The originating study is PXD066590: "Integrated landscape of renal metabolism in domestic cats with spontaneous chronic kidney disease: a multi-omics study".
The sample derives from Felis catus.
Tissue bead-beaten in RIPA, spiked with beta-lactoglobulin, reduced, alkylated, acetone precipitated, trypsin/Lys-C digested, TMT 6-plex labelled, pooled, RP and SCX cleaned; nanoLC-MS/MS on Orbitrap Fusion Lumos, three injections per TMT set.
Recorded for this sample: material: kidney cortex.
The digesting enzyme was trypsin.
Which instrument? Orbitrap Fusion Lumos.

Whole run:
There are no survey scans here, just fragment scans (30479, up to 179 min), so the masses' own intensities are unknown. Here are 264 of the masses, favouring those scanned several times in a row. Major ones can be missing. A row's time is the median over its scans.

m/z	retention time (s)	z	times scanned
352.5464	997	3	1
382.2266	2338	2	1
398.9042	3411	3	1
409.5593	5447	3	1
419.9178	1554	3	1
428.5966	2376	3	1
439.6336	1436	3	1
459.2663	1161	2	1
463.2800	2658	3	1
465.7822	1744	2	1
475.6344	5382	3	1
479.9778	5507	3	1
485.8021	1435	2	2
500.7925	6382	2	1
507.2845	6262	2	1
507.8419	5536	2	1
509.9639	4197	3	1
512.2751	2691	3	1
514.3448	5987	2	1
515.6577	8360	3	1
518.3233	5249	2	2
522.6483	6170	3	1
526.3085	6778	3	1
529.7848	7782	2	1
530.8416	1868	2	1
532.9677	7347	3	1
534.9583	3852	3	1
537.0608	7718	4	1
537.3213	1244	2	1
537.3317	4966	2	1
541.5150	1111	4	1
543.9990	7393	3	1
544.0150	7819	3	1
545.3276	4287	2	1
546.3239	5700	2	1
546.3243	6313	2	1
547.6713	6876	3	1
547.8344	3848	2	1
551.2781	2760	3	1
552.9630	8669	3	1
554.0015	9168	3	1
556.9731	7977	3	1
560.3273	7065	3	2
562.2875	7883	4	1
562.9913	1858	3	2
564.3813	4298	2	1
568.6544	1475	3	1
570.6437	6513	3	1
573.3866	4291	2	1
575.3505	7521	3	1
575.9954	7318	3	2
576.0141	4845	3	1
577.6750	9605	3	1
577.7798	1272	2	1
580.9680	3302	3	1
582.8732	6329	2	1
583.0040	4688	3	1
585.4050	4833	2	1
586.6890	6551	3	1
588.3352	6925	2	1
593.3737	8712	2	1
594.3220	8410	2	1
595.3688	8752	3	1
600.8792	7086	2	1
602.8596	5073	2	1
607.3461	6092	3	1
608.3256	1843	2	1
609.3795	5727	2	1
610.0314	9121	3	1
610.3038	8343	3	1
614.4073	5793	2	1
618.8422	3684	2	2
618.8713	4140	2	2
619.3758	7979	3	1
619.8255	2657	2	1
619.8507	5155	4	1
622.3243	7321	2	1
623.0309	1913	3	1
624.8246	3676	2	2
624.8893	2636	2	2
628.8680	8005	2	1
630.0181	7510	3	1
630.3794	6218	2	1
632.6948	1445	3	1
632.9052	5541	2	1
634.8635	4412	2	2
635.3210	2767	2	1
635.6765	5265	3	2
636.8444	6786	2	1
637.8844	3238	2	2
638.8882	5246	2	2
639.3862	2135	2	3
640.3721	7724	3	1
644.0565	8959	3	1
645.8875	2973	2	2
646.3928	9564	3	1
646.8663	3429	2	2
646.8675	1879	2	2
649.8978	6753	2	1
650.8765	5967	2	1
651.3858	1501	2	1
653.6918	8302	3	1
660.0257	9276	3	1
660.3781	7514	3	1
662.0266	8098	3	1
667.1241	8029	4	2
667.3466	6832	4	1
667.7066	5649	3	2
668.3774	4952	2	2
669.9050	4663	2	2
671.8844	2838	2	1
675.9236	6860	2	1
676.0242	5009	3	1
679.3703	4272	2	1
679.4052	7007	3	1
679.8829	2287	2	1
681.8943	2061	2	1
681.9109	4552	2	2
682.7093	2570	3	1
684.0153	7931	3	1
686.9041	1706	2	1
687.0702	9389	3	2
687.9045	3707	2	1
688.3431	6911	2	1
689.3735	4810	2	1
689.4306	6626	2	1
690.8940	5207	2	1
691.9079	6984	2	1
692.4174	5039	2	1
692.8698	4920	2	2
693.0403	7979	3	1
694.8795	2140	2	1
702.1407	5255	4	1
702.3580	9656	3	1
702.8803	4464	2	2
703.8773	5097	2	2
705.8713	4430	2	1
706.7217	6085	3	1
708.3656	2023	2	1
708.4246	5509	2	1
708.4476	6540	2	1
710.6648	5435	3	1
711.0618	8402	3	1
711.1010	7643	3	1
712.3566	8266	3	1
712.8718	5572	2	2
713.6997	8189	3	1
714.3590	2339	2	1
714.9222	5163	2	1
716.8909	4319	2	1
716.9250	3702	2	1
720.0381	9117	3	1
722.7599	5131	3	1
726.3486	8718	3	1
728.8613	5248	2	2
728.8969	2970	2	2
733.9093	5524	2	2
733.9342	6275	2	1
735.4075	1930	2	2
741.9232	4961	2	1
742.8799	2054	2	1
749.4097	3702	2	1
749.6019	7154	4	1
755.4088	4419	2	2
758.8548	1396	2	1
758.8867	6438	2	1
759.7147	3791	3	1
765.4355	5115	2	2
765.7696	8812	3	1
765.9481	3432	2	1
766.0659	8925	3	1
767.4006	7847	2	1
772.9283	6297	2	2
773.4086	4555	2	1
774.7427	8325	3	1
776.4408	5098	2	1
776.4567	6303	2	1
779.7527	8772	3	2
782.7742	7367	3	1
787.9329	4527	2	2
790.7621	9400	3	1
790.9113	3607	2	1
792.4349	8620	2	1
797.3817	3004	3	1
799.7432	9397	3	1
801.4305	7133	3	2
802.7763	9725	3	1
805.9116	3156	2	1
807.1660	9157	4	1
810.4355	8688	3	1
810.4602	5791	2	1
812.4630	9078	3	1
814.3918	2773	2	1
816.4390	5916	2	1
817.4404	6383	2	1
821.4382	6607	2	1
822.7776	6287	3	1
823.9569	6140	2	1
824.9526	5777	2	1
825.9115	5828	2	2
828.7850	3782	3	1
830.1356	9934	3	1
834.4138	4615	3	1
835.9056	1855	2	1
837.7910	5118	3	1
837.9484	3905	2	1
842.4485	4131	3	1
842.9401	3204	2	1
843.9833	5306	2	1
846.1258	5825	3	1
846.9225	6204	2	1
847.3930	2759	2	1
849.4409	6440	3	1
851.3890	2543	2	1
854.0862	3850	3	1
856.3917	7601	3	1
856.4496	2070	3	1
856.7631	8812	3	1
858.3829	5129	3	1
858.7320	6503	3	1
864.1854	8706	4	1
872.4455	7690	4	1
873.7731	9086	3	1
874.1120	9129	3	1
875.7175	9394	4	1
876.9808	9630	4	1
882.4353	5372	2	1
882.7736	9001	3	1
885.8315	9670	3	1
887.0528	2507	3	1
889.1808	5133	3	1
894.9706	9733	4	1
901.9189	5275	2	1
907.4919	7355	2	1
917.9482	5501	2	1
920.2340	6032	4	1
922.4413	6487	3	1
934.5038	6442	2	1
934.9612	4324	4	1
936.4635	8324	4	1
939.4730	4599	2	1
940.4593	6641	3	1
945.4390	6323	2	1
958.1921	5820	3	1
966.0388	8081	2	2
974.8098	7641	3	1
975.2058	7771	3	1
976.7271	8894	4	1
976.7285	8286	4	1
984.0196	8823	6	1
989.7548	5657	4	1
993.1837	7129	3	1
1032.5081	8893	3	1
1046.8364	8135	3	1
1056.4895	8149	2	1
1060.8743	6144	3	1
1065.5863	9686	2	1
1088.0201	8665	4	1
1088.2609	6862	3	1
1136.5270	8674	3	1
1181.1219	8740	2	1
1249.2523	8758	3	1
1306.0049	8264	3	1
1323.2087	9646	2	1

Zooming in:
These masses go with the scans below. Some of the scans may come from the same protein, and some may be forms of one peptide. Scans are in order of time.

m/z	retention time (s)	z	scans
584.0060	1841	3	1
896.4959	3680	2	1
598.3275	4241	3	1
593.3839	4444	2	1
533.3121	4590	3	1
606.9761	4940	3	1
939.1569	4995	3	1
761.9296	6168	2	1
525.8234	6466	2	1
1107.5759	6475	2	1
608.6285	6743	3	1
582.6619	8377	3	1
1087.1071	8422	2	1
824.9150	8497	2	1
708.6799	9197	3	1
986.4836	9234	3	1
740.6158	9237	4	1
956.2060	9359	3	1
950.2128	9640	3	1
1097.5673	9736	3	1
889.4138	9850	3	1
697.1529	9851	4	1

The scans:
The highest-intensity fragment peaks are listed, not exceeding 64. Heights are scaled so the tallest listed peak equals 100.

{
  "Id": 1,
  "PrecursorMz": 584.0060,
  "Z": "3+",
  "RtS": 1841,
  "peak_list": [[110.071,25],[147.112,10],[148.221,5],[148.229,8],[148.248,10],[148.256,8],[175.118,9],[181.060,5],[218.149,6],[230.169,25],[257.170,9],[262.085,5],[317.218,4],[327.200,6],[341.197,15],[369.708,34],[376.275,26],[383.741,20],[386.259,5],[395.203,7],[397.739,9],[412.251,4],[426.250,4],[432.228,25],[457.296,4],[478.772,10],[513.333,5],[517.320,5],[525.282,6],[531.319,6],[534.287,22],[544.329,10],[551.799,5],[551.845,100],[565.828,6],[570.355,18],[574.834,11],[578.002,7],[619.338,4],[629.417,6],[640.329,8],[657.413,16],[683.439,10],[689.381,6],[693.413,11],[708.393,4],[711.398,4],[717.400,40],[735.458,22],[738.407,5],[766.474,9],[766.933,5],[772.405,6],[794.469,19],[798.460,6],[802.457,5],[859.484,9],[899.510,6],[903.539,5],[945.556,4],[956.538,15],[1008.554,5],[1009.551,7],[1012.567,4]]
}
Peak labels: 376.275 (y1), 513.333 (y2), 257.170 (y2^2), 570.355 (y3), 683.439 (y4), 798.460 (y5), 899.510 (y6), 386.259 (b2), 457.296 (b3), 544.329 (b4), 341.197 (b5^2), 738.407 (b6), 369.708 (b6^2), 426.250 (b7^2), 534.287 (b9^2), 619.338 (b11^2), 525.282 (b9-H2O^2), 578.002 (precursor-H2O^3), 395.203 (int(SHGI)), 110.071 (H immonium), 230.169 (tag ion)
Ranked matches: {"(tmt)-VGASHGITDLGHK(tmt)": "almost certain, 99%"}

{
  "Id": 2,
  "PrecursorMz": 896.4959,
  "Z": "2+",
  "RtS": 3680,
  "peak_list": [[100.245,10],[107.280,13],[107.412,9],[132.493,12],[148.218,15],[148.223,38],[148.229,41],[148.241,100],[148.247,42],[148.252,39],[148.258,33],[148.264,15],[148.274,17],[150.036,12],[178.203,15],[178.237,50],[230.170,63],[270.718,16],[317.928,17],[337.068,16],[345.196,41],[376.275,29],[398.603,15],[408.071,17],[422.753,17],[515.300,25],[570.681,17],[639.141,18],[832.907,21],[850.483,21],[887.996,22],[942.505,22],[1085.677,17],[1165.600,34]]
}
Peak labels: 376.275 (y1), 850.483 (y6), 345.196 (b1), 515.300 (b3), 942.505 (b7), 230.170 (tag ion)
Ranked matches: {"(tmt)-DLGLAQDSATNTK(tmt)": "highly likely, 90%"}

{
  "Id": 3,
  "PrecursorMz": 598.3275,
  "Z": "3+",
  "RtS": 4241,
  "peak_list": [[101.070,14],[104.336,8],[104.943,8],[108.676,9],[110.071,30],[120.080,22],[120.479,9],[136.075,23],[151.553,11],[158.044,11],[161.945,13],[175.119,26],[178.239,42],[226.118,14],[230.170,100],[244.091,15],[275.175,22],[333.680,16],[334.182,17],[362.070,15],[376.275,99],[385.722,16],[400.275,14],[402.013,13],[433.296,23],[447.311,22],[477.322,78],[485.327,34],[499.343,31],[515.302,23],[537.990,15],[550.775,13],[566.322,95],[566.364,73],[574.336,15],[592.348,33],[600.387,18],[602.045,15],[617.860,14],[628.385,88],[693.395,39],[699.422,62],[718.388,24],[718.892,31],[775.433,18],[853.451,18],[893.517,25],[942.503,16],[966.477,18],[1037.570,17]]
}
Relative to scan 2, this peptide measures about 0.98 Da heavier. Shared peaks include scan 2's b3, b7 and y1.
Peak labels: 376.275 (y1), 477.322 (y2), 592.348 (y3), 693.395 (y4), 515.302 (b3), 628.385 (b4), 699.422 (b5), 942.503 (b7), 574.336 (y3-H2O), 600.387 (a4), 101.070 (Q immonium), 230.170 (tag ion)
Ranked matches: {"(tmt)-DLGLAQDSATN(deam)TK(tmt)": "almost certain, 99%"}

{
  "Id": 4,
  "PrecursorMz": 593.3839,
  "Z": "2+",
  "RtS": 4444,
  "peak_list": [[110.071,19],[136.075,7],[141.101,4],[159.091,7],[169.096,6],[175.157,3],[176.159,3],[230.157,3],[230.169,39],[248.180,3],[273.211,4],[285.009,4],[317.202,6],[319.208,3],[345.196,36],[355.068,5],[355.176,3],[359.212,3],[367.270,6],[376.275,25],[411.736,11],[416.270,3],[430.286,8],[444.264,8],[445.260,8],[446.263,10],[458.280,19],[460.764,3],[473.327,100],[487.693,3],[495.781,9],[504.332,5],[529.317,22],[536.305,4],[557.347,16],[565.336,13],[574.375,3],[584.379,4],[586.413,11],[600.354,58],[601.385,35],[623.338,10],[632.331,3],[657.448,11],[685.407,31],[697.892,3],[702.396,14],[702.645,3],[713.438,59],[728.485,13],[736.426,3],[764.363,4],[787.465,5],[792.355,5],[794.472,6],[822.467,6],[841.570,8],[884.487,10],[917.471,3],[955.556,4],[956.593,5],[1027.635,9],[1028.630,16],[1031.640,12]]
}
Peak labels: 376.275 (y1), 473.327 (y2), 586.413 (y3), 657.448 (y4), 728.485 (y5), 841.570 (y6), 345.196 (b1), 458.280 (b2), 529.317 (b3), 600.354 (b4), 713.438 (b5), 317.202 (a1), 430.286 (a2), 584.379 (precursor-H2O^2), 230.169 (tag ion)
Ranked matches: {"(tmt)-DLAAIPK(tmt)": "highly likely, 85%", "(tmt)-DLAALPK(tmt)": "less likely, 10%"}
Further peaks fit a co-eluting peptide: (tmt)-DVLQHPAWPQK(tmt) (3+), giving 444.264 (b2), 504.332 (y2), 557.347 (b3), 601.385 (y3), 685.407 (b4), 787.465 (y4), 822.467 (b5), 955.556 (y6)

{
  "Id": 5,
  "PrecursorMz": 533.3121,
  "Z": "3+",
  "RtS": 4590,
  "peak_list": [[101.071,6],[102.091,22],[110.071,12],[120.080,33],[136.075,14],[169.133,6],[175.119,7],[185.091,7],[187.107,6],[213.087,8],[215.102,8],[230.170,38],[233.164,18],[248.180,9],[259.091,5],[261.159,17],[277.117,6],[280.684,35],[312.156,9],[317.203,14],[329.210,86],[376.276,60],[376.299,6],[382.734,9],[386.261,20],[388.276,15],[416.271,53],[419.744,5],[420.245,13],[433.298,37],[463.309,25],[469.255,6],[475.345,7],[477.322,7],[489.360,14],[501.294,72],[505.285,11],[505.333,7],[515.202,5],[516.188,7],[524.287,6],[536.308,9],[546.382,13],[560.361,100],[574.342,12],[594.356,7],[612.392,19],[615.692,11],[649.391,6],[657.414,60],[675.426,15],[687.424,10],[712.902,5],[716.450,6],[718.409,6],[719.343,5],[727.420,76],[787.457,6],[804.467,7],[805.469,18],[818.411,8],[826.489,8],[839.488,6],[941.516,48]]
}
Peak labels: 376.276 (y1), 463.309 (y2), 560.361 (y3), 280.684 (y3^2), 657.414 (y4), 329.210 (y4^2), 317.203 (b1), 416.271 (b2), 612.392 (b4), 727.420 (b5), 826.489 (b6), 941.516 (b7), 388.276 (a2), 185.091 (int(PS)), 187.107 (int(VD-CO)), 213.087 (int(DP)), 215.102 (int(VD)), 312.156 (int(PVD)), 230.170 (tag ion)
Ranked matches: {"(tmt)-SVPVDVDPPSK(tmt)": "almost certain, 99%"}

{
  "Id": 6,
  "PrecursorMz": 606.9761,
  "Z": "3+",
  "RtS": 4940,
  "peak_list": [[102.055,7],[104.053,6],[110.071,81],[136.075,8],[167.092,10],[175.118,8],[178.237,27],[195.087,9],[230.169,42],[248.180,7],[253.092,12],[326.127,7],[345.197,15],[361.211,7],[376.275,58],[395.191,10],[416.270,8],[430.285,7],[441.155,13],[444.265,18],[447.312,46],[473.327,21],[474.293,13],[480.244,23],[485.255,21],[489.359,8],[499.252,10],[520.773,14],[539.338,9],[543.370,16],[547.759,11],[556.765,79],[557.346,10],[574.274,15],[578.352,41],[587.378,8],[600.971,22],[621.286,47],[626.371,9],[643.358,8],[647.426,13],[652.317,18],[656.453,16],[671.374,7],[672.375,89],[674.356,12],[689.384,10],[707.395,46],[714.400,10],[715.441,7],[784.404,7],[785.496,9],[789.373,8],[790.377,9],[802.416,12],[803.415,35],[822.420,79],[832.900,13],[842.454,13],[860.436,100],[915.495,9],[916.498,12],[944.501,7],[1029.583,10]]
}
Peak labels: 376.275 (y1), 447.312 (y2), 578.352 (y3), 707.395 (y4), 822.420 (y5), 480.244 (y6^2), 574.274 (y8^2), 345.197 (b1), 444.265 (b2), 557.346 (b3), 672.375 (b4), 803.415 (b5), 860.436 (b6), 499.252 (b7^2), 556.765 (b8^2), 621.286 (b9^2), 430.285 (y2-NH3), 689.384 (y4-H2O), 539.338 (b3-H2O), 547.759 (b8-H2O^2), 416.270 (a2), 600.971 (precursor-H2O^3), 167.092 (int(GH-CO)), 195.087 (int(GH)), 253.092 (int(HD)), 326.127 (int(MGH)), 441.155 (int(DMGH)), 102.055 (E immonium), 104.053 (M immonium), 110.071 (H immonium), 230.169 (tag ion)
Ranked matches: {"(tmt)-DVLDMGHDEMAK(tmt)": "almost certain, 99%"}

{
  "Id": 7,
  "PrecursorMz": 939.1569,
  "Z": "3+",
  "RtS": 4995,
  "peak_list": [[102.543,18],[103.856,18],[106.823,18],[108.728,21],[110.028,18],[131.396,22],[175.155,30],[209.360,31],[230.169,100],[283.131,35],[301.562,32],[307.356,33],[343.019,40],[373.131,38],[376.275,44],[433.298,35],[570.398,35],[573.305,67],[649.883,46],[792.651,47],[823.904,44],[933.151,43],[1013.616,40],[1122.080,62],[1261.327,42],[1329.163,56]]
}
Peak labels: 376.275 (y1), 433.298 (y2), 1013.616 (y8), 649.883 (y10^2), 573.305 (b3), 933.151 (precursor-NH3^3), 230.169 (tag ion)
Ranked matches: {"(tmt)-VEDSTPSAGEAQDREPEAGLLGK(tmt) as its M+1 isotope": "about even, 60%", "anything else": "about even, 40%"}

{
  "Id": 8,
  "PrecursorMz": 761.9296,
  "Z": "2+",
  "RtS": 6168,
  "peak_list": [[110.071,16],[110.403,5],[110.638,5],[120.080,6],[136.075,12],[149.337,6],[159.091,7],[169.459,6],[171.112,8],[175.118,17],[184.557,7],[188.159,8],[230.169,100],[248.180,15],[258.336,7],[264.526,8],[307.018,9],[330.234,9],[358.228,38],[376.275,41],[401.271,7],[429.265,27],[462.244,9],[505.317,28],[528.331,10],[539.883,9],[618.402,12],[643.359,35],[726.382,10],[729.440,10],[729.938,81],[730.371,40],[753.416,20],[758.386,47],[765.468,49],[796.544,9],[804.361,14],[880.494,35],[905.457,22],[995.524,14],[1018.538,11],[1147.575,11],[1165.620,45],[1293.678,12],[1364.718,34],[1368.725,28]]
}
Peak labels: 376.275 (y1), 505.317 (y2), 618.402 (y3), 765.468 (y4), 880.494 (y5), 995.524 (y6), 1165.620 (y8), 358.228 (b1), 429.265 (b2), 528.331 (b3), 643.359 (b4), 758.386 (b5), 905.457 (b6), 1018.538 (b7), 1147.575 (b8), 330.234 (a1), 401.271 (a2), 753.416 (precursor-NH3^2), 171.112 (int(AV)), 120.080 (F immonium), 230.169 (tag ion)
Ranked matches: {"(tmt)-QAVDDFIEK(tmt)": "almost certain, 99%"}

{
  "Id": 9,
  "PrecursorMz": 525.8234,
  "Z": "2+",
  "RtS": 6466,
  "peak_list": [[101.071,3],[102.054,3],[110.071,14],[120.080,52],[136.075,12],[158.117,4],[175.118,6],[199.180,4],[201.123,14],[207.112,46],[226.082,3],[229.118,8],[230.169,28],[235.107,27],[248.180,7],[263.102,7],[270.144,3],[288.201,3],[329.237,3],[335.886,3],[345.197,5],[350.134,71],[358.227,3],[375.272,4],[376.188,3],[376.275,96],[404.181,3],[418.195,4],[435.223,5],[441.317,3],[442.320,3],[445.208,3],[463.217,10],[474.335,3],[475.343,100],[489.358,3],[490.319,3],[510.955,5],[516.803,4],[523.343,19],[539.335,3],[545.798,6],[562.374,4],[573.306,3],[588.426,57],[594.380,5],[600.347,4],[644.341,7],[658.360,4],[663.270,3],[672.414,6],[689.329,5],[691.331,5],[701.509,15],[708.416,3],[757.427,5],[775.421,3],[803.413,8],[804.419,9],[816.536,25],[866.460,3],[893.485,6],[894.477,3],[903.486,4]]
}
Peak labels: 376.275 (y1), 475.343 (y2), 588.426 (y3), 701.509 (y4), 816.536 (y5), 235.107 (b2), 350.134 (b3), 463.217 (b4), 445.208 (b4-H2O), 207.112 (a2), 435.223 (a4), 201.123 (int(DL-CO)), 229.118 (int(DL)), 263.102 (int(FD)), 376.188 (int(FDL)), 120.080 (F immonium), 230.169 (tag ion)
Ranked matches: {"SFDLLVK(tmt)": "highly likely, 95%"}

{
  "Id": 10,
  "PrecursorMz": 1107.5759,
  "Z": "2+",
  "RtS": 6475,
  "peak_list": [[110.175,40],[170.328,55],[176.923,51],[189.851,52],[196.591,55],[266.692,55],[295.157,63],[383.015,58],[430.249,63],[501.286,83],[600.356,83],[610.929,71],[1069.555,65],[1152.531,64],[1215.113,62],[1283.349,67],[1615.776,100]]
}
Peak labels: 430.249 (b2), 501.286 (b3), 600.356 (b4)
Ranked matches: {"(tmt)-AEAVPLSTSADDTPEVLNR": "about even, 60%", "anything else": "about even, 40%"}

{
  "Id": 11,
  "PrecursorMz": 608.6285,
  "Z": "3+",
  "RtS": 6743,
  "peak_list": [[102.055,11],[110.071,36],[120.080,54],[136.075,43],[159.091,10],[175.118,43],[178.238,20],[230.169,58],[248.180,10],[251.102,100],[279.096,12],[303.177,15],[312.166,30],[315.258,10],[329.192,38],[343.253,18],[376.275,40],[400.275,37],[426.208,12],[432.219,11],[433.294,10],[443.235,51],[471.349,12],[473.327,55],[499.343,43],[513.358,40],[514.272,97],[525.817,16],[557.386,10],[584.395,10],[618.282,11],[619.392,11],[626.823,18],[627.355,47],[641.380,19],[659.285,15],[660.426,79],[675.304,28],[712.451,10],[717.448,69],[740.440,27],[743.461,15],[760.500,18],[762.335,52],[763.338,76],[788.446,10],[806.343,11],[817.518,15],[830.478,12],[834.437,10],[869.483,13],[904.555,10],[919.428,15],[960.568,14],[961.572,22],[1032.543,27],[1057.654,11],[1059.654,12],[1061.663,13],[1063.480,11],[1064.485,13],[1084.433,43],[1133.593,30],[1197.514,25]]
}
Peak labels: 175.118 (y1), 329.192 (y3), 443.235 (y4), 514.272 (y5), 627.355 (y6), 740.440 (y7), 869.483 (y8), 1032.543 (y9), 1133.593 (y10), 279.096 (b2), 1084.433 (b9), 1197.514 (b10), 312.166 (y3-NH3), 426.208 (y4-NH3), 626.823 (y11-H2O^2), 251.102 (a2), 102.055 (E immonium), 110.071 (H immonium), 120.080 (F immonium), 136.075 (Y immonium)
Ranked matches: {"DYFGAHTYELLANPGR": "almost certain, 99%"}

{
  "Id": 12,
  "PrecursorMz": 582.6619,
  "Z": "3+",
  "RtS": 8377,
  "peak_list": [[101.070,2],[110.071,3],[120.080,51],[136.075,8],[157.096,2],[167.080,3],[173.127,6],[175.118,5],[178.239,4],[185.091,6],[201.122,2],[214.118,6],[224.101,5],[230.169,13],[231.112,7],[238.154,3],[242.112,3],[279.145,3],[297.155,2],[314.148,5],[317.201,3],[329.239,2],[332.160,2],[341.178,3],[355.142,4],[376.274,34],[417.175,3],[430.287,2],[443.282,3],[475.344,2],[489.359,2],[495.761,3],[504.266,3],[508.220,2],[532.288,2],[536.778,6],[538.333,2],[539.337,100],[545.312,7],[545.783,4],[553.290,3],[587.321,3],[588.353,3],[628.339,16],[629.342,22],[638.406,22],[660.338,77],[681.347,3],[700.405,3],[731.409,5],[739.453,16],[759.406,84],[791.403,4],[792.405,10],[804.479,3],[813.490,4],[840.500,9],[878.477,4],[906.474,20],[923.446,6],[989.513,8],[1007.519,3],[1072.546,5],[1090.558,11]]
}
Peak labels: 376.274 (y1), 539.337 (y2), 638.406 (y3), 739.453 (y4), 840.500 (y5), 317.201 (b1), 430.287 (b2), 545.312 (b3), 660.338 (b4), 759.406 (b5), 906.474 (b6), 1007.519 (b7), 989.513 (b7-H2O), 1090.558 (b8-H2O), 731.409 (a5), 878.477 (a6), 173.127 (int(TV-CO)), 201.122 (int(TV)), 120.080 (F immonium), 136.075 (Y immonium), 230.169 (tag ion)
Ranked matches: {"(tmt)-SLDDVFTTVYK(tmt)": "almost certain, 99%"}

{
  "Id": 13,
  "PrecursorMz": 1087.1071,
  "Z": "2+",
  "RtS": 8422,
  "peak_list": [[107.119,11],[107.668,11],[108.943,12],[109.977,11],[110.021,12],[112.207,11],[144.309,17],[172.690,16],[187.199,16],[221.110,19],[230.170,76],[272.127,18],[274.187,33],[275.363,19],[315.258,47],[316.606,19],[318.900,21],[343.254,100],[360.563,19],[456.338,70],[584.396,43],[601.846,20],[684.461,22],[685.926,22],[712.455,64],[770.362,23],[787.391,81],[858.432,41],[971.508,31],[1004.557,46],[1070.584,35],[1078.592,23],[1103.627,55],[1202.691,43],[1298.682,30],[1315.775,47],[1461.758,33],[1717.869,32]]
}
Peak labels: 274.187 (y2), 787.391 (y7), 858.432 (y8), 971.508 (y9), 1070.584 (y10), 1298.682 (y12), 1461.758 (y13), 1717.869 (y15), 343.254 (b1), 456.338 (b2), 584.396 (b3), 712.455 (b4), 1004.557 (b6), 1103.627 (b7), 1202.691 (b8), 1315.775 (b9), 770.362 (y7-NH3), 315.258 (a1), 684.461 (a4), 1078.592 (precursor-NH3^2), 230.170 (tag ion)
Ranked matches: {"(tmt)-LIQQYEVVLAPETGEVR": "almost certain, 99%"}

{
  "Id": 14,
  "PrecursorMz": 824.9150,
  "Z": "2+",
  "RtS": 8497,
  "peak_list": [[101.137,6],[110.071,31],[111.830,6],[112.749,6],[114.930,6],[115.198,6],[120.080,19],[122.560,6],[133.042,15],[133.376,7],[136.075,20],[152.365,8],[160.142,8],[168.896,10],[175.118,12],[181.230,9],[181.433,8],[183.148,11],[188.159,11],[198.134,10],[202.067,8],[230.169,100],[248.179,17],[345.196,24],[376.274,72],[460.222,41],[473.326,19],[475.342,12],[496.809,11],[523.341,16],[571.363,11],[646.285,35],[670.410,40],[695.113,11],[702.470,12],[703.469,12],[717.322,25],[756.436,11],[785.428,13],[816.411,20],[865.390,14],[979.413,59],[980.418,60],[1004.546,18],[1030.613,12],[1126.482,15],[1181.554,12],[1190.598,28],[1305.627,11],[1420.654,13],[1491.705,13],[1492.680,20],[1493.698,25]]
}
Peak labels: 376.274 (y1), 523.341 (y2), 670.410 (y3), 345.196 (b1), 460.222 (b2), 646.285 (b4), 717.322 (b5), 979.413 (b7), 1126.482 (b8), 120.080 (F immonium), 230.169 (tag ion), 980.418 (b7+i)
Ranked matches: {"(tmt)-DDGEAFDFFK(tmt)": "almost certain, 99%"}

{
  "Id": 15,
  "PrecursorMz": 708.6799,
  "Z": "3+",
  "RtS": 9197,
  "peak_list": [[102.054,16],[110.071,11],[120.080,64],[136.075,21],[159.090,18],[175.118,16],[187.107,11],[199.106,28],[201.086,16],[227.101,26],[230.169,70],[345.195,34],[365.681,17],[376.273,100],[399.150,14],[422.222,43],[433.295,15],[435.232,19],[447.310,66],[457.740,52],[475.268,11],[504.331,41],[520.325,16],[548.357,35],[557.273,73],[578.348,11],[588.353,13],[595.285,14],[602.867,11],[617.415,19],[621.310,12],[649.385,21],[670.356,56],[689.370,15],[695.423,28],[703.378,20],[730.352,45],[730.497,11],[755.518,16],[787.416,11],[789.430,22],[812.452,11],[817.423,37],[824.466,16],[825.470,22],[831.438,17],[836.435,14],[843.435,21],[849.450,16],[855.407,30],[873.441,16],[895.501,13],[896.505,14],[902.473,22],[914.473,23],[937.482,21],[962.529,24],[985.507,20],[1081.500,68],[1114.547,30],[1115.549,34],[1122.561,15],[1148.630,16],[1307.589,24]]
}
Peak labels: 175.118 (y1), 435.232 (y3), 621.310 (y4), 855.407 (y6), 1081.500 (y8), 1307.589 (y10), 345.195 (b1), 557.273 (b3), 670.356 (b4), 817.423 (b5), 914.473 (b6), 1122.561 (b8-H2O), 789.430 (a5), 102.054 (E immonium), 120.080 (F immonium), 136.075 (Y immonium), 159.090 (W immonium), 230.169 (tag ion)
Ranked matches: {"(tmt)-DPDIFPEPESFWPYR": "almost certain, 99%"}

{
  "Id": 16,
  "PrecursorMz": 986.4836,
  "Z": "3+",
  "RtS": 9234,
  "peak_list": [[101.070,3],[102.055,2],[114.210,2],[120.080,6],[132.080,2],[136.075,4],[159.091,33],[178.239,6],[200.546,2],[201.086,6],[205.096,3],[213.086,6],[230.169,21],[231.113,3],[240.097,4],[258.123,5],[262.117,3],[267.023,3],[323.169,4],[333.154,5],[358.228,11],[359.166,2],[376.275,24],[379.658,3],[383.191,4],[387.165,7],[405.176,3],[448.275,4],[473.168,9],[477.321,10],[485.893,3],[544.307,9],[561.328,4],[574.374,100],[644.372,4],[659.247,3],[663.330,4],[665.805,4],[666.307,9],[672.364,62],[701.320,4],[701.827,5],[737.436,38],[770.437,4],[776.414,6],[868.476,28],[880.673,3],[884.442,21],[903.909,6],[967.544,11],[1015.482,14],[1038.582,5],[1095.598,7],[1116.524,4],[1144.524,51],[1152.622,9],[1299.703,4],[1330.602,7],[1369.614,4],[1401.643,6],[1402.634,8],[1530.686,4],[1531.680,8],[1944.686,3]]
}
Peak labels: 376.275 (y1), 477.321 (y2), 574.374 (y3), 737.436 (y4), 868.476 (y5), 967.544 (y6), 1038.582 (y7), 1095.598 (y8), 1152.622 (y9), 1299.703 (y10), 358.228 (b1), 544.307 (b2), 672.364 (b3), 884.442 (b5), 1015.482 (b6), 1144.524 (b7), 1330.602 (b8), 1401.643 (b9), 1530.686 (b10), 644.372 (a3), 1116.524 (a7), 201.086 (int(AE)), 205.096 (int(FG)), 213.086 (int(PD)), 258.123 (int(WA)), 262.117 (int(FGG)), 333.154 (int(QFG)), 387.165 (int(EWA)), 405.176 (int(EQF)), 473.168 (int(PDME)), 659.247 (int(PDMEW)), 101.070 (Q immonium), 102.055 (E immonium), 120.080 (F immonium), 136.075 (Y immonium), 159.091 (W immonium), 230.169 (tag ion), 1531.680 (b10+i)
Ranked matches: {"(tmt)-QWQPDMEWAEQFGGAVMYPTK(tmt)": "almost certain, 99%"}

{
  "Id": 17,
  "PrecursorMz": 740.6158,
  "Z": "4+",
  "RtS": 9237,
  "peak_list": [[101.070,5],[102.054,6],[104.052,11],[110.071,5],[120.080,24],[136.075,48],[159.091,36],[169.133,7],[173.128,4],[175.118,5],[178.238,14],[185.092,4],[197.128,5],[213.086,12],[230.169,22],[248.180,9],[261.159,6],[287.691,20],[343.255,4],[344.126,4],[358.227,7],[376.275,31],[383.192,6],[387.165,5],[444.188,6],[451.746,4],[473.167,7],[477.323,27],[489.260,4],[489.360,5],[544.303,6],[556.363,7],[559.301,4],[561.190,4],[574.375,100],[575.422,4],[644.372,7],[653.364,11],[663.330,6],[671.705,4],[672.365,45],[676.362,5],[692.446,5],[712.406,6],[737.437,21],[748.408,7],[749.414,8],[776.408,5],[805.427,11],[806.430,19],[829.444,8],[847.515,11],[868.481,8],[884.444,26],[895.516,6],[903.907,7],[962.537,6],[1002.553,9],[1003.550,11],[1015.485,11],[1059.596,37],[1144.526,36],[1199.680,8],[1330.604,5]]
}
Peak labels: 376.275 (y1), 477.323 (y2), 574.375 (y3), 287.691 (y3^2), 737.437 (y4), 868.481 (y5), 358.227 (b1), 544.303 (b2), 672.365 (b3), 884.444 (b5), 1015.485 (b6), 1144.526 (b7), 1330.604 (b8), 556.363 (y3-H2O), 644.372 (a3), 185.092 (int(PD-CO)), 213.086 (int(PD)), 344.126 (int(PDM)), 387.165 (int(EWA)), 473.167 (int(PDME)), 101.070 (Q immonium), 102.054 (E immonium), 104.052 (M immonium), 120.080 (F immonium), 136.075 (Y immonium), 159.091 (W immonium), 230.169 (tag ion)
Ranked matches: {"(tmt)-QWQPDMEWAEQFGGAVMYPTK(tmt) as its M+2 isotope": "almost certain, 99%"}

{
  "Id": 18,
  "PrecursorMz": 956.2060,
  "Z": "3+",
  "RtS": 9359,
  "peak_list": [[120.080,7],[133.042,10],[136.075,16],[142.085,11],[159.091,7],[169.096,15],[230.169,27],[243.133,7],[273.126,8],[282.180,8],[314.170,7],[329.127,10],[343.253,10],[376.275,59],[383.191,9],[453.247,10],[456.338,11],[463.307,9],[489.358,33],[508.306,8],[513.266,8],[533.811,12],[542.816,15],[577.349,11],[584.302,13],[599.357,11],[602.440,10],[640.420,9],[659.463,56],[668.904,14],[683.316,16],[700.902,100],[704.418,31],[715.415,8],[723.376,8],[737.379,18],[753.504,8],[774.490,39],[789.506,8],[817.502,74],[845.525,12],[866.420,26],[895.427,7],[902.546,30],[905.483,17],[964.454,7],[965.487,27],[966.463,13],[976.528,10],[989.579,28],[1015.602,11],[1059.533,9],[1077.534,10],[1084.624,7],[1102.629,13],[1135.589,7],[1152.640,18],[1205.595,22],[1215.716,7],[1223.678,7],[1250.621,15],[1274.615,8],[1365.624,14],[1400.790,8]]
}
Peak labels: 376.275 (y1), 489.358 (y2), 602.440 (y3), 659.463 (y4), 774.490 (y5), 845.525 (y6), 902.546 (y7), 989.579 (y8), 1152.640 (y9), 1223.678 (y10), 976.528 (y17^2), 343.253 (b1), 456.338 (b2), 704.418 (b4), 817.502 (b5), 1015.602 (b7), 1102.629 (b8), 1215.716 (b9), 1400.790 (b11), 640.420 (b4-CH4SO), 753.504 (b5-CH4SO), 1084.624 (b8-H2O), 789.506 (a5), 243.133 (int(IE)), 314.170 (int(AIE)), 513.266 (int(PTSIN)), 584.302 (int(PTSINA)), 136.075 (Y immonium), 230.169 (tag ion)
Ranked matches: {"(tmt)-IITM(ox)LPTSINAIEAYSGAN(deam)GILK(tmt) as its M+1 isotope": "highly likely, 90%"}

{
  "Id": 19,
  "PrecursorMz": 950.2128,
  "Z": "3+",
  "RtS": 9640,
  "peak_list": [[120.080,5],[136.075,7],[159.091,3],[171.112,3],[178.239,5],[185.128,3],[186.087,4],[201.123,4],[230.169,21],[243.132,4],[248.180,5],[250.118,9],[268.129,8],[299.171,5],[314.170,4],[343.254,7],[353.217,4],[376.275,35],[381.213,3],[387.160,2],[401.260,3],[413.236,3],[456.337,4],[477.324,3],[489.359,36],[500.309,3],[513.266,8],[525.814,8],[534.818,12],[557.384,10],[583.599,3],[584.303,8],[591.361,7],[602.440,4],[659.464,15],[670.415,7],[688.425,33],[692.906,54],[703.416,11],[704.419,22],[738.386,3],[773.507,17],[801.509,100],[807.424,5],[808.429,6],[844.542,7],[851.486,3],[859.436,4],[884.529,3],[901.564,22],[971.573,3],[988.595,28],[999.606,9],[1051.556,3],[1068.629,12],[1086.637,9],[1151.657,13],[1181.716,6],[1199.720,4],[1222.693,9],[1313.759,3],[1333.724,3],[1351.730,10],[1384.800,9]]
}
Peak labels: 376.275 (y1), 489.359 (y2), 602.440 (y3), 659.464 (y4), 773.507 (y5), 844.542 (y6), 901.564 (y7), 988.595 (y8), 1151.657 (y9), 1222.693 (y10), 1351.730 (y11), 343.254 (b1), 456.337 (b2), 557.384 (b3), 688.425 (b4), 801.509 (b5), 999.606 (b7), 1086.637 (b8), 1199.720 (b9), 1313.759 (b10), 1384.800 (b11), 884.529 (y7-NH3), 971.573 (y8-NH3), 1333.724 (y11-H2O), 670.415 (b4-H2O), 1068.629 (b8-H2O), 1181.716 (b9-H2O), 171.112 (int(GI)), 185.128 (int(AI)), 186.087 (int(NA)), 201.123 (int(SI)), 243.132 (int(IE)), 299.171 (int(INA)), 314.170 (int(AIE)), 513.266 (int(PTSIN)), 584.303 (int(PTSINA)), 136.075 (Y immonium), 230.169 (tag ion)
Ranked matches: {"(tmt)-IITMLPTSINAIEAYSGANGILK(tmt)": "almost certain, 99%"}

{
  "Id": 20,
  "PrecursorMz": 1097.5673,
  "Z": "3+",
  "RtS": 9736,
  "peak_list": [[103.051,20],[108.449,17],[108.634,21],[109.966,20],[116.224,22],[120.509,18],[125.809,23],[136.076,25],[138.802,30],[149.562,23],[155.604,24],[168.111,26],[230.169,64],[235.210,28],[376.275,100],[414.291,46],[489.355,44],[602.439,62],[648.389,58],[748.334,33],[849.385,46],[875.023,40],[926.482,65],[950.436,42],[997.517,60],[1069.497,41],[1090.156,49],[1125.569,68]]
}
Peak labels: 376.275 (y1), 489.355 (y2), 602.439 (y3), 414.291 (b2), 648.389 (b4), 926.482 (b6), 997.517 (b7), 1125.569 (b8), 136.076 (Y immonium), 230.169 (tag ion)
Ranked matches: {"(tmt)-ALYAYDAQDTDELSFNANDIIDIIK(tmt) as its M+1 isotope": "highly likely, 90%"}

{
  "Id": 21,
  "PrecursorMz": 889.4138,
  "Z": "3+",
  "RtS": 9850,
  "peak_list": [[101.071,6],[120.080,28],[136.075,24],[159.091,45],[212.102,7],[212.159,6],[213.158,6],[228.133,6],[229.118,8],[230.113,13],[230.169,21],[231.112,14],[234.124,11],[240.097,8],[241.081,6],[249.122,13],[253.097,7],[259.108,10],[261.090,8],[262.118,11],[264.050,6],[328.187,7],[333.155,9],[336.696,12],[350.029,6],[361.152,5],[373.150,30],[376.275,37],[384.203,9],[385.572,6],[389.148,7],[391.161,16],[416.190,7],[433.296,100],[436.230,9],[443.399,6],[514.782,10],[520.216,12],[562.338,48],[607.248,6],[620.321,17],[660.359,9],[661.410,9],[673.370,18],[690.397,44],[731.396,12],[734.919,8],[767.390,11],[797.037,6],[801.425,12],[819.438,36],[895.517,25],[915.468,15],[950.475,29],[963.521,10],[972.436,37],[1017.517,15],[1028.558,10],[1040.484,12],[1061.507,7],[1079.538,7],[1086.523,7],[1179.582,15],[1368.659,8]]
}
Peak labels: no ion series assigned
Ranked matches: unassigned

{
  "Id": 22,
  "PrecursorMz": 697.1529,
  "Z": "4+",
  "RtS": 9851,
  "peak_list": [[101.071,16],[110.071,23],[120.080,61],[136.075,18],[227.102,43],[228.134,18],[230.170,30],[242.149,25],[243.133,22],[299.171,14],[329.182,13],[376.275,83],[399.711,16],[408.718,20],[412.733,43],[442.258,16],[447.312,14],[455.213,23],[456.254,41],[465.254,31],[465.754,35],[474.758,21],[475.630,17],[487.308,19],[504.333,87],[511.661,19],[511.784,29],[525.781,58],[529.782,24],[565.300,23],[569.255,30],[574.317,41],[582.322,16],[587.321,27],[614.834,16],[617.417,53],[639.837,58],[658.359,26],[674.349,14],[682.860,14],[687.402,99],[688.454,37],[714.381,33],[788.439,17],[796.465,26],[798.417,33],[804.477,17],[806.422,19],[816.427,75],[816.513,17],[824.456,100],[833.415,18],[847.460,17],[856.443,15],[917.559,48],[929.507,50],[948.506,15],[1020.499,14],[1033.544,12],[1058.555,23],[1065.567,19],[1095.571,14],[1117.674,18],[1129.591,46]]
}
Peak labels: 376.275 (y1), 504.333 (y2), 617.417 (y3), 688.454 (y4), 816.513 (y5), 917.559 (y6), 1117.674 (y8), 587.321 (b3), 658.359 (b4), 816.427 (b6), 929.507 (b7), 1058.555 (b8), 1129.591 (b9), 487.308 (y2-NH3), 798.417 (b6-H2O), 228.134 (int(VAG)), 299.171 (int(AVQ)), 329.182 (int(IQS)), 101.071 (Q immonium), 230.170 (tag ion)
Ranked matches: {"(tmt)-EEVAGTLEAVQAIQSITQALQK(tmt)": "highly likely, 90%"}

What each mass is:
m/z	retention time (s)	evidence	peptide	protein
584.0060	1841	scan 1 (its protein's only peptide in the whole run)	(tmt)-VGASHGITDLGHK(tmt)	Methyltransferase domain-containing protein (A0ABI7XY32) (rests on one peptide)
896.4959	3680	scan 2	(tmt)-DLGLAQDSATNTK(tmt)	HIBADH
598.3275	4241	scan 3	(tmt)-DLGLAQDSATN(deam)TK(tmt)	HIBADH
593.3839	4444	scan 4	(tmt)-DLAAIPK(tmt)	ABLIM1
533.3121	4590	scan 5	(tmt)-SVPVDVDPPSK(tmt)	SART3
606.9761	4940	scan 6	(tmt)-DVLDMGHDEMAK(tmt)	PGD
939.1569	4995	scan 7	(tmt)-VEDSTPSAGEAQDREPEAGLLGK(tmt) as its M+1 isotope (uncertain)	SART3, if the peptide is right
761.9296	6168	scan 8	(tmt)-QAVDDFIEK(tmt)	PGD
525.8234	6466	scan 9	SFDLLVK(tmt)	CACYBP
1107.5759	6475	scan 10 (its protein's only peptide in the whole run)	(tmt)-AEAVPLSTSADDTPEVLNR (uncertain)	CDS2, if the peptide is right (rests on one peptide)
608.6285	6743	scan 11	DYFGAHTYELLANPGR	PGD
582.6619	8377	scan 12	(tmt)-SLDDVFTTVYK(tmt)	NENF
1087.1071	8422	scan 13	(tmt)-LIQQYEVVLAPETGEVR	CYP27A1
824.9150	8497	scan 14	(tmt)-DDGEAFDFFK(tmt)	HS1BP3
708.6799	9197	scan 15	(tmt)-DPDIFPEPESFWPYR	CYP27A1
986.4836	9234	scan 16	(tmt)-QWQPDMEWAEQFGGAVMYPTK(tmt)	NDUFS2
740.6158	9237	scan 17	(tmt)-QWQPDMEWAEQFGGAVMYPTK(tmt) as its M+2 isotope	NDUFS2
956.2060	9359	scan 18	(tmt)-IITM(ox)LPTSINAIEAYSGAN(deam)GILK(tmt) as its M+1 isotope	HIBADH
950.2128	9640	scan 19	(tmt)-IITMLPTSINAIEAYSGANGILK(tmt)	HIBADH
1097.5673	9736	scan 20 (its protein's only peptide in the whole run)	(tmt)-ALYAYDAQDTDELSFNANDIIDIIK(tmt) as its M+1 isotope	MYO1E (rests on one peptide)
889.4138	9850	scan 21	unknown	-
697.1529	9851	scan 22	(tmt)-EEVAGTLEAVQAIQSITQALQK(tmt)	FCHO2

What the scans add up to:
- Scans 2, 3, 18 and 19: 2 peptides of 3-hydroxyisobutyrate dehydrogenase (HIBADH, A0ABI7XB76). These scans cover residues 99-121 and 285-297 of its 336 residues.
- Scans 6, 8 and 11: 3 peptides of 6-phosphogluconate dehydrogenase, decarboxylating (PGD, A0ABI8A0Y7). These scans cover residues 79-87, 207-218 and 448-463 of its 483 residues.
- Scans 13 and 15: 2 peptides of Cytochrome P450 family 27 subfamily A member 1 (CYP27A1, A0ABI7YXW6). These scans cover residues 438-452 and 497-513 of its 535 residues.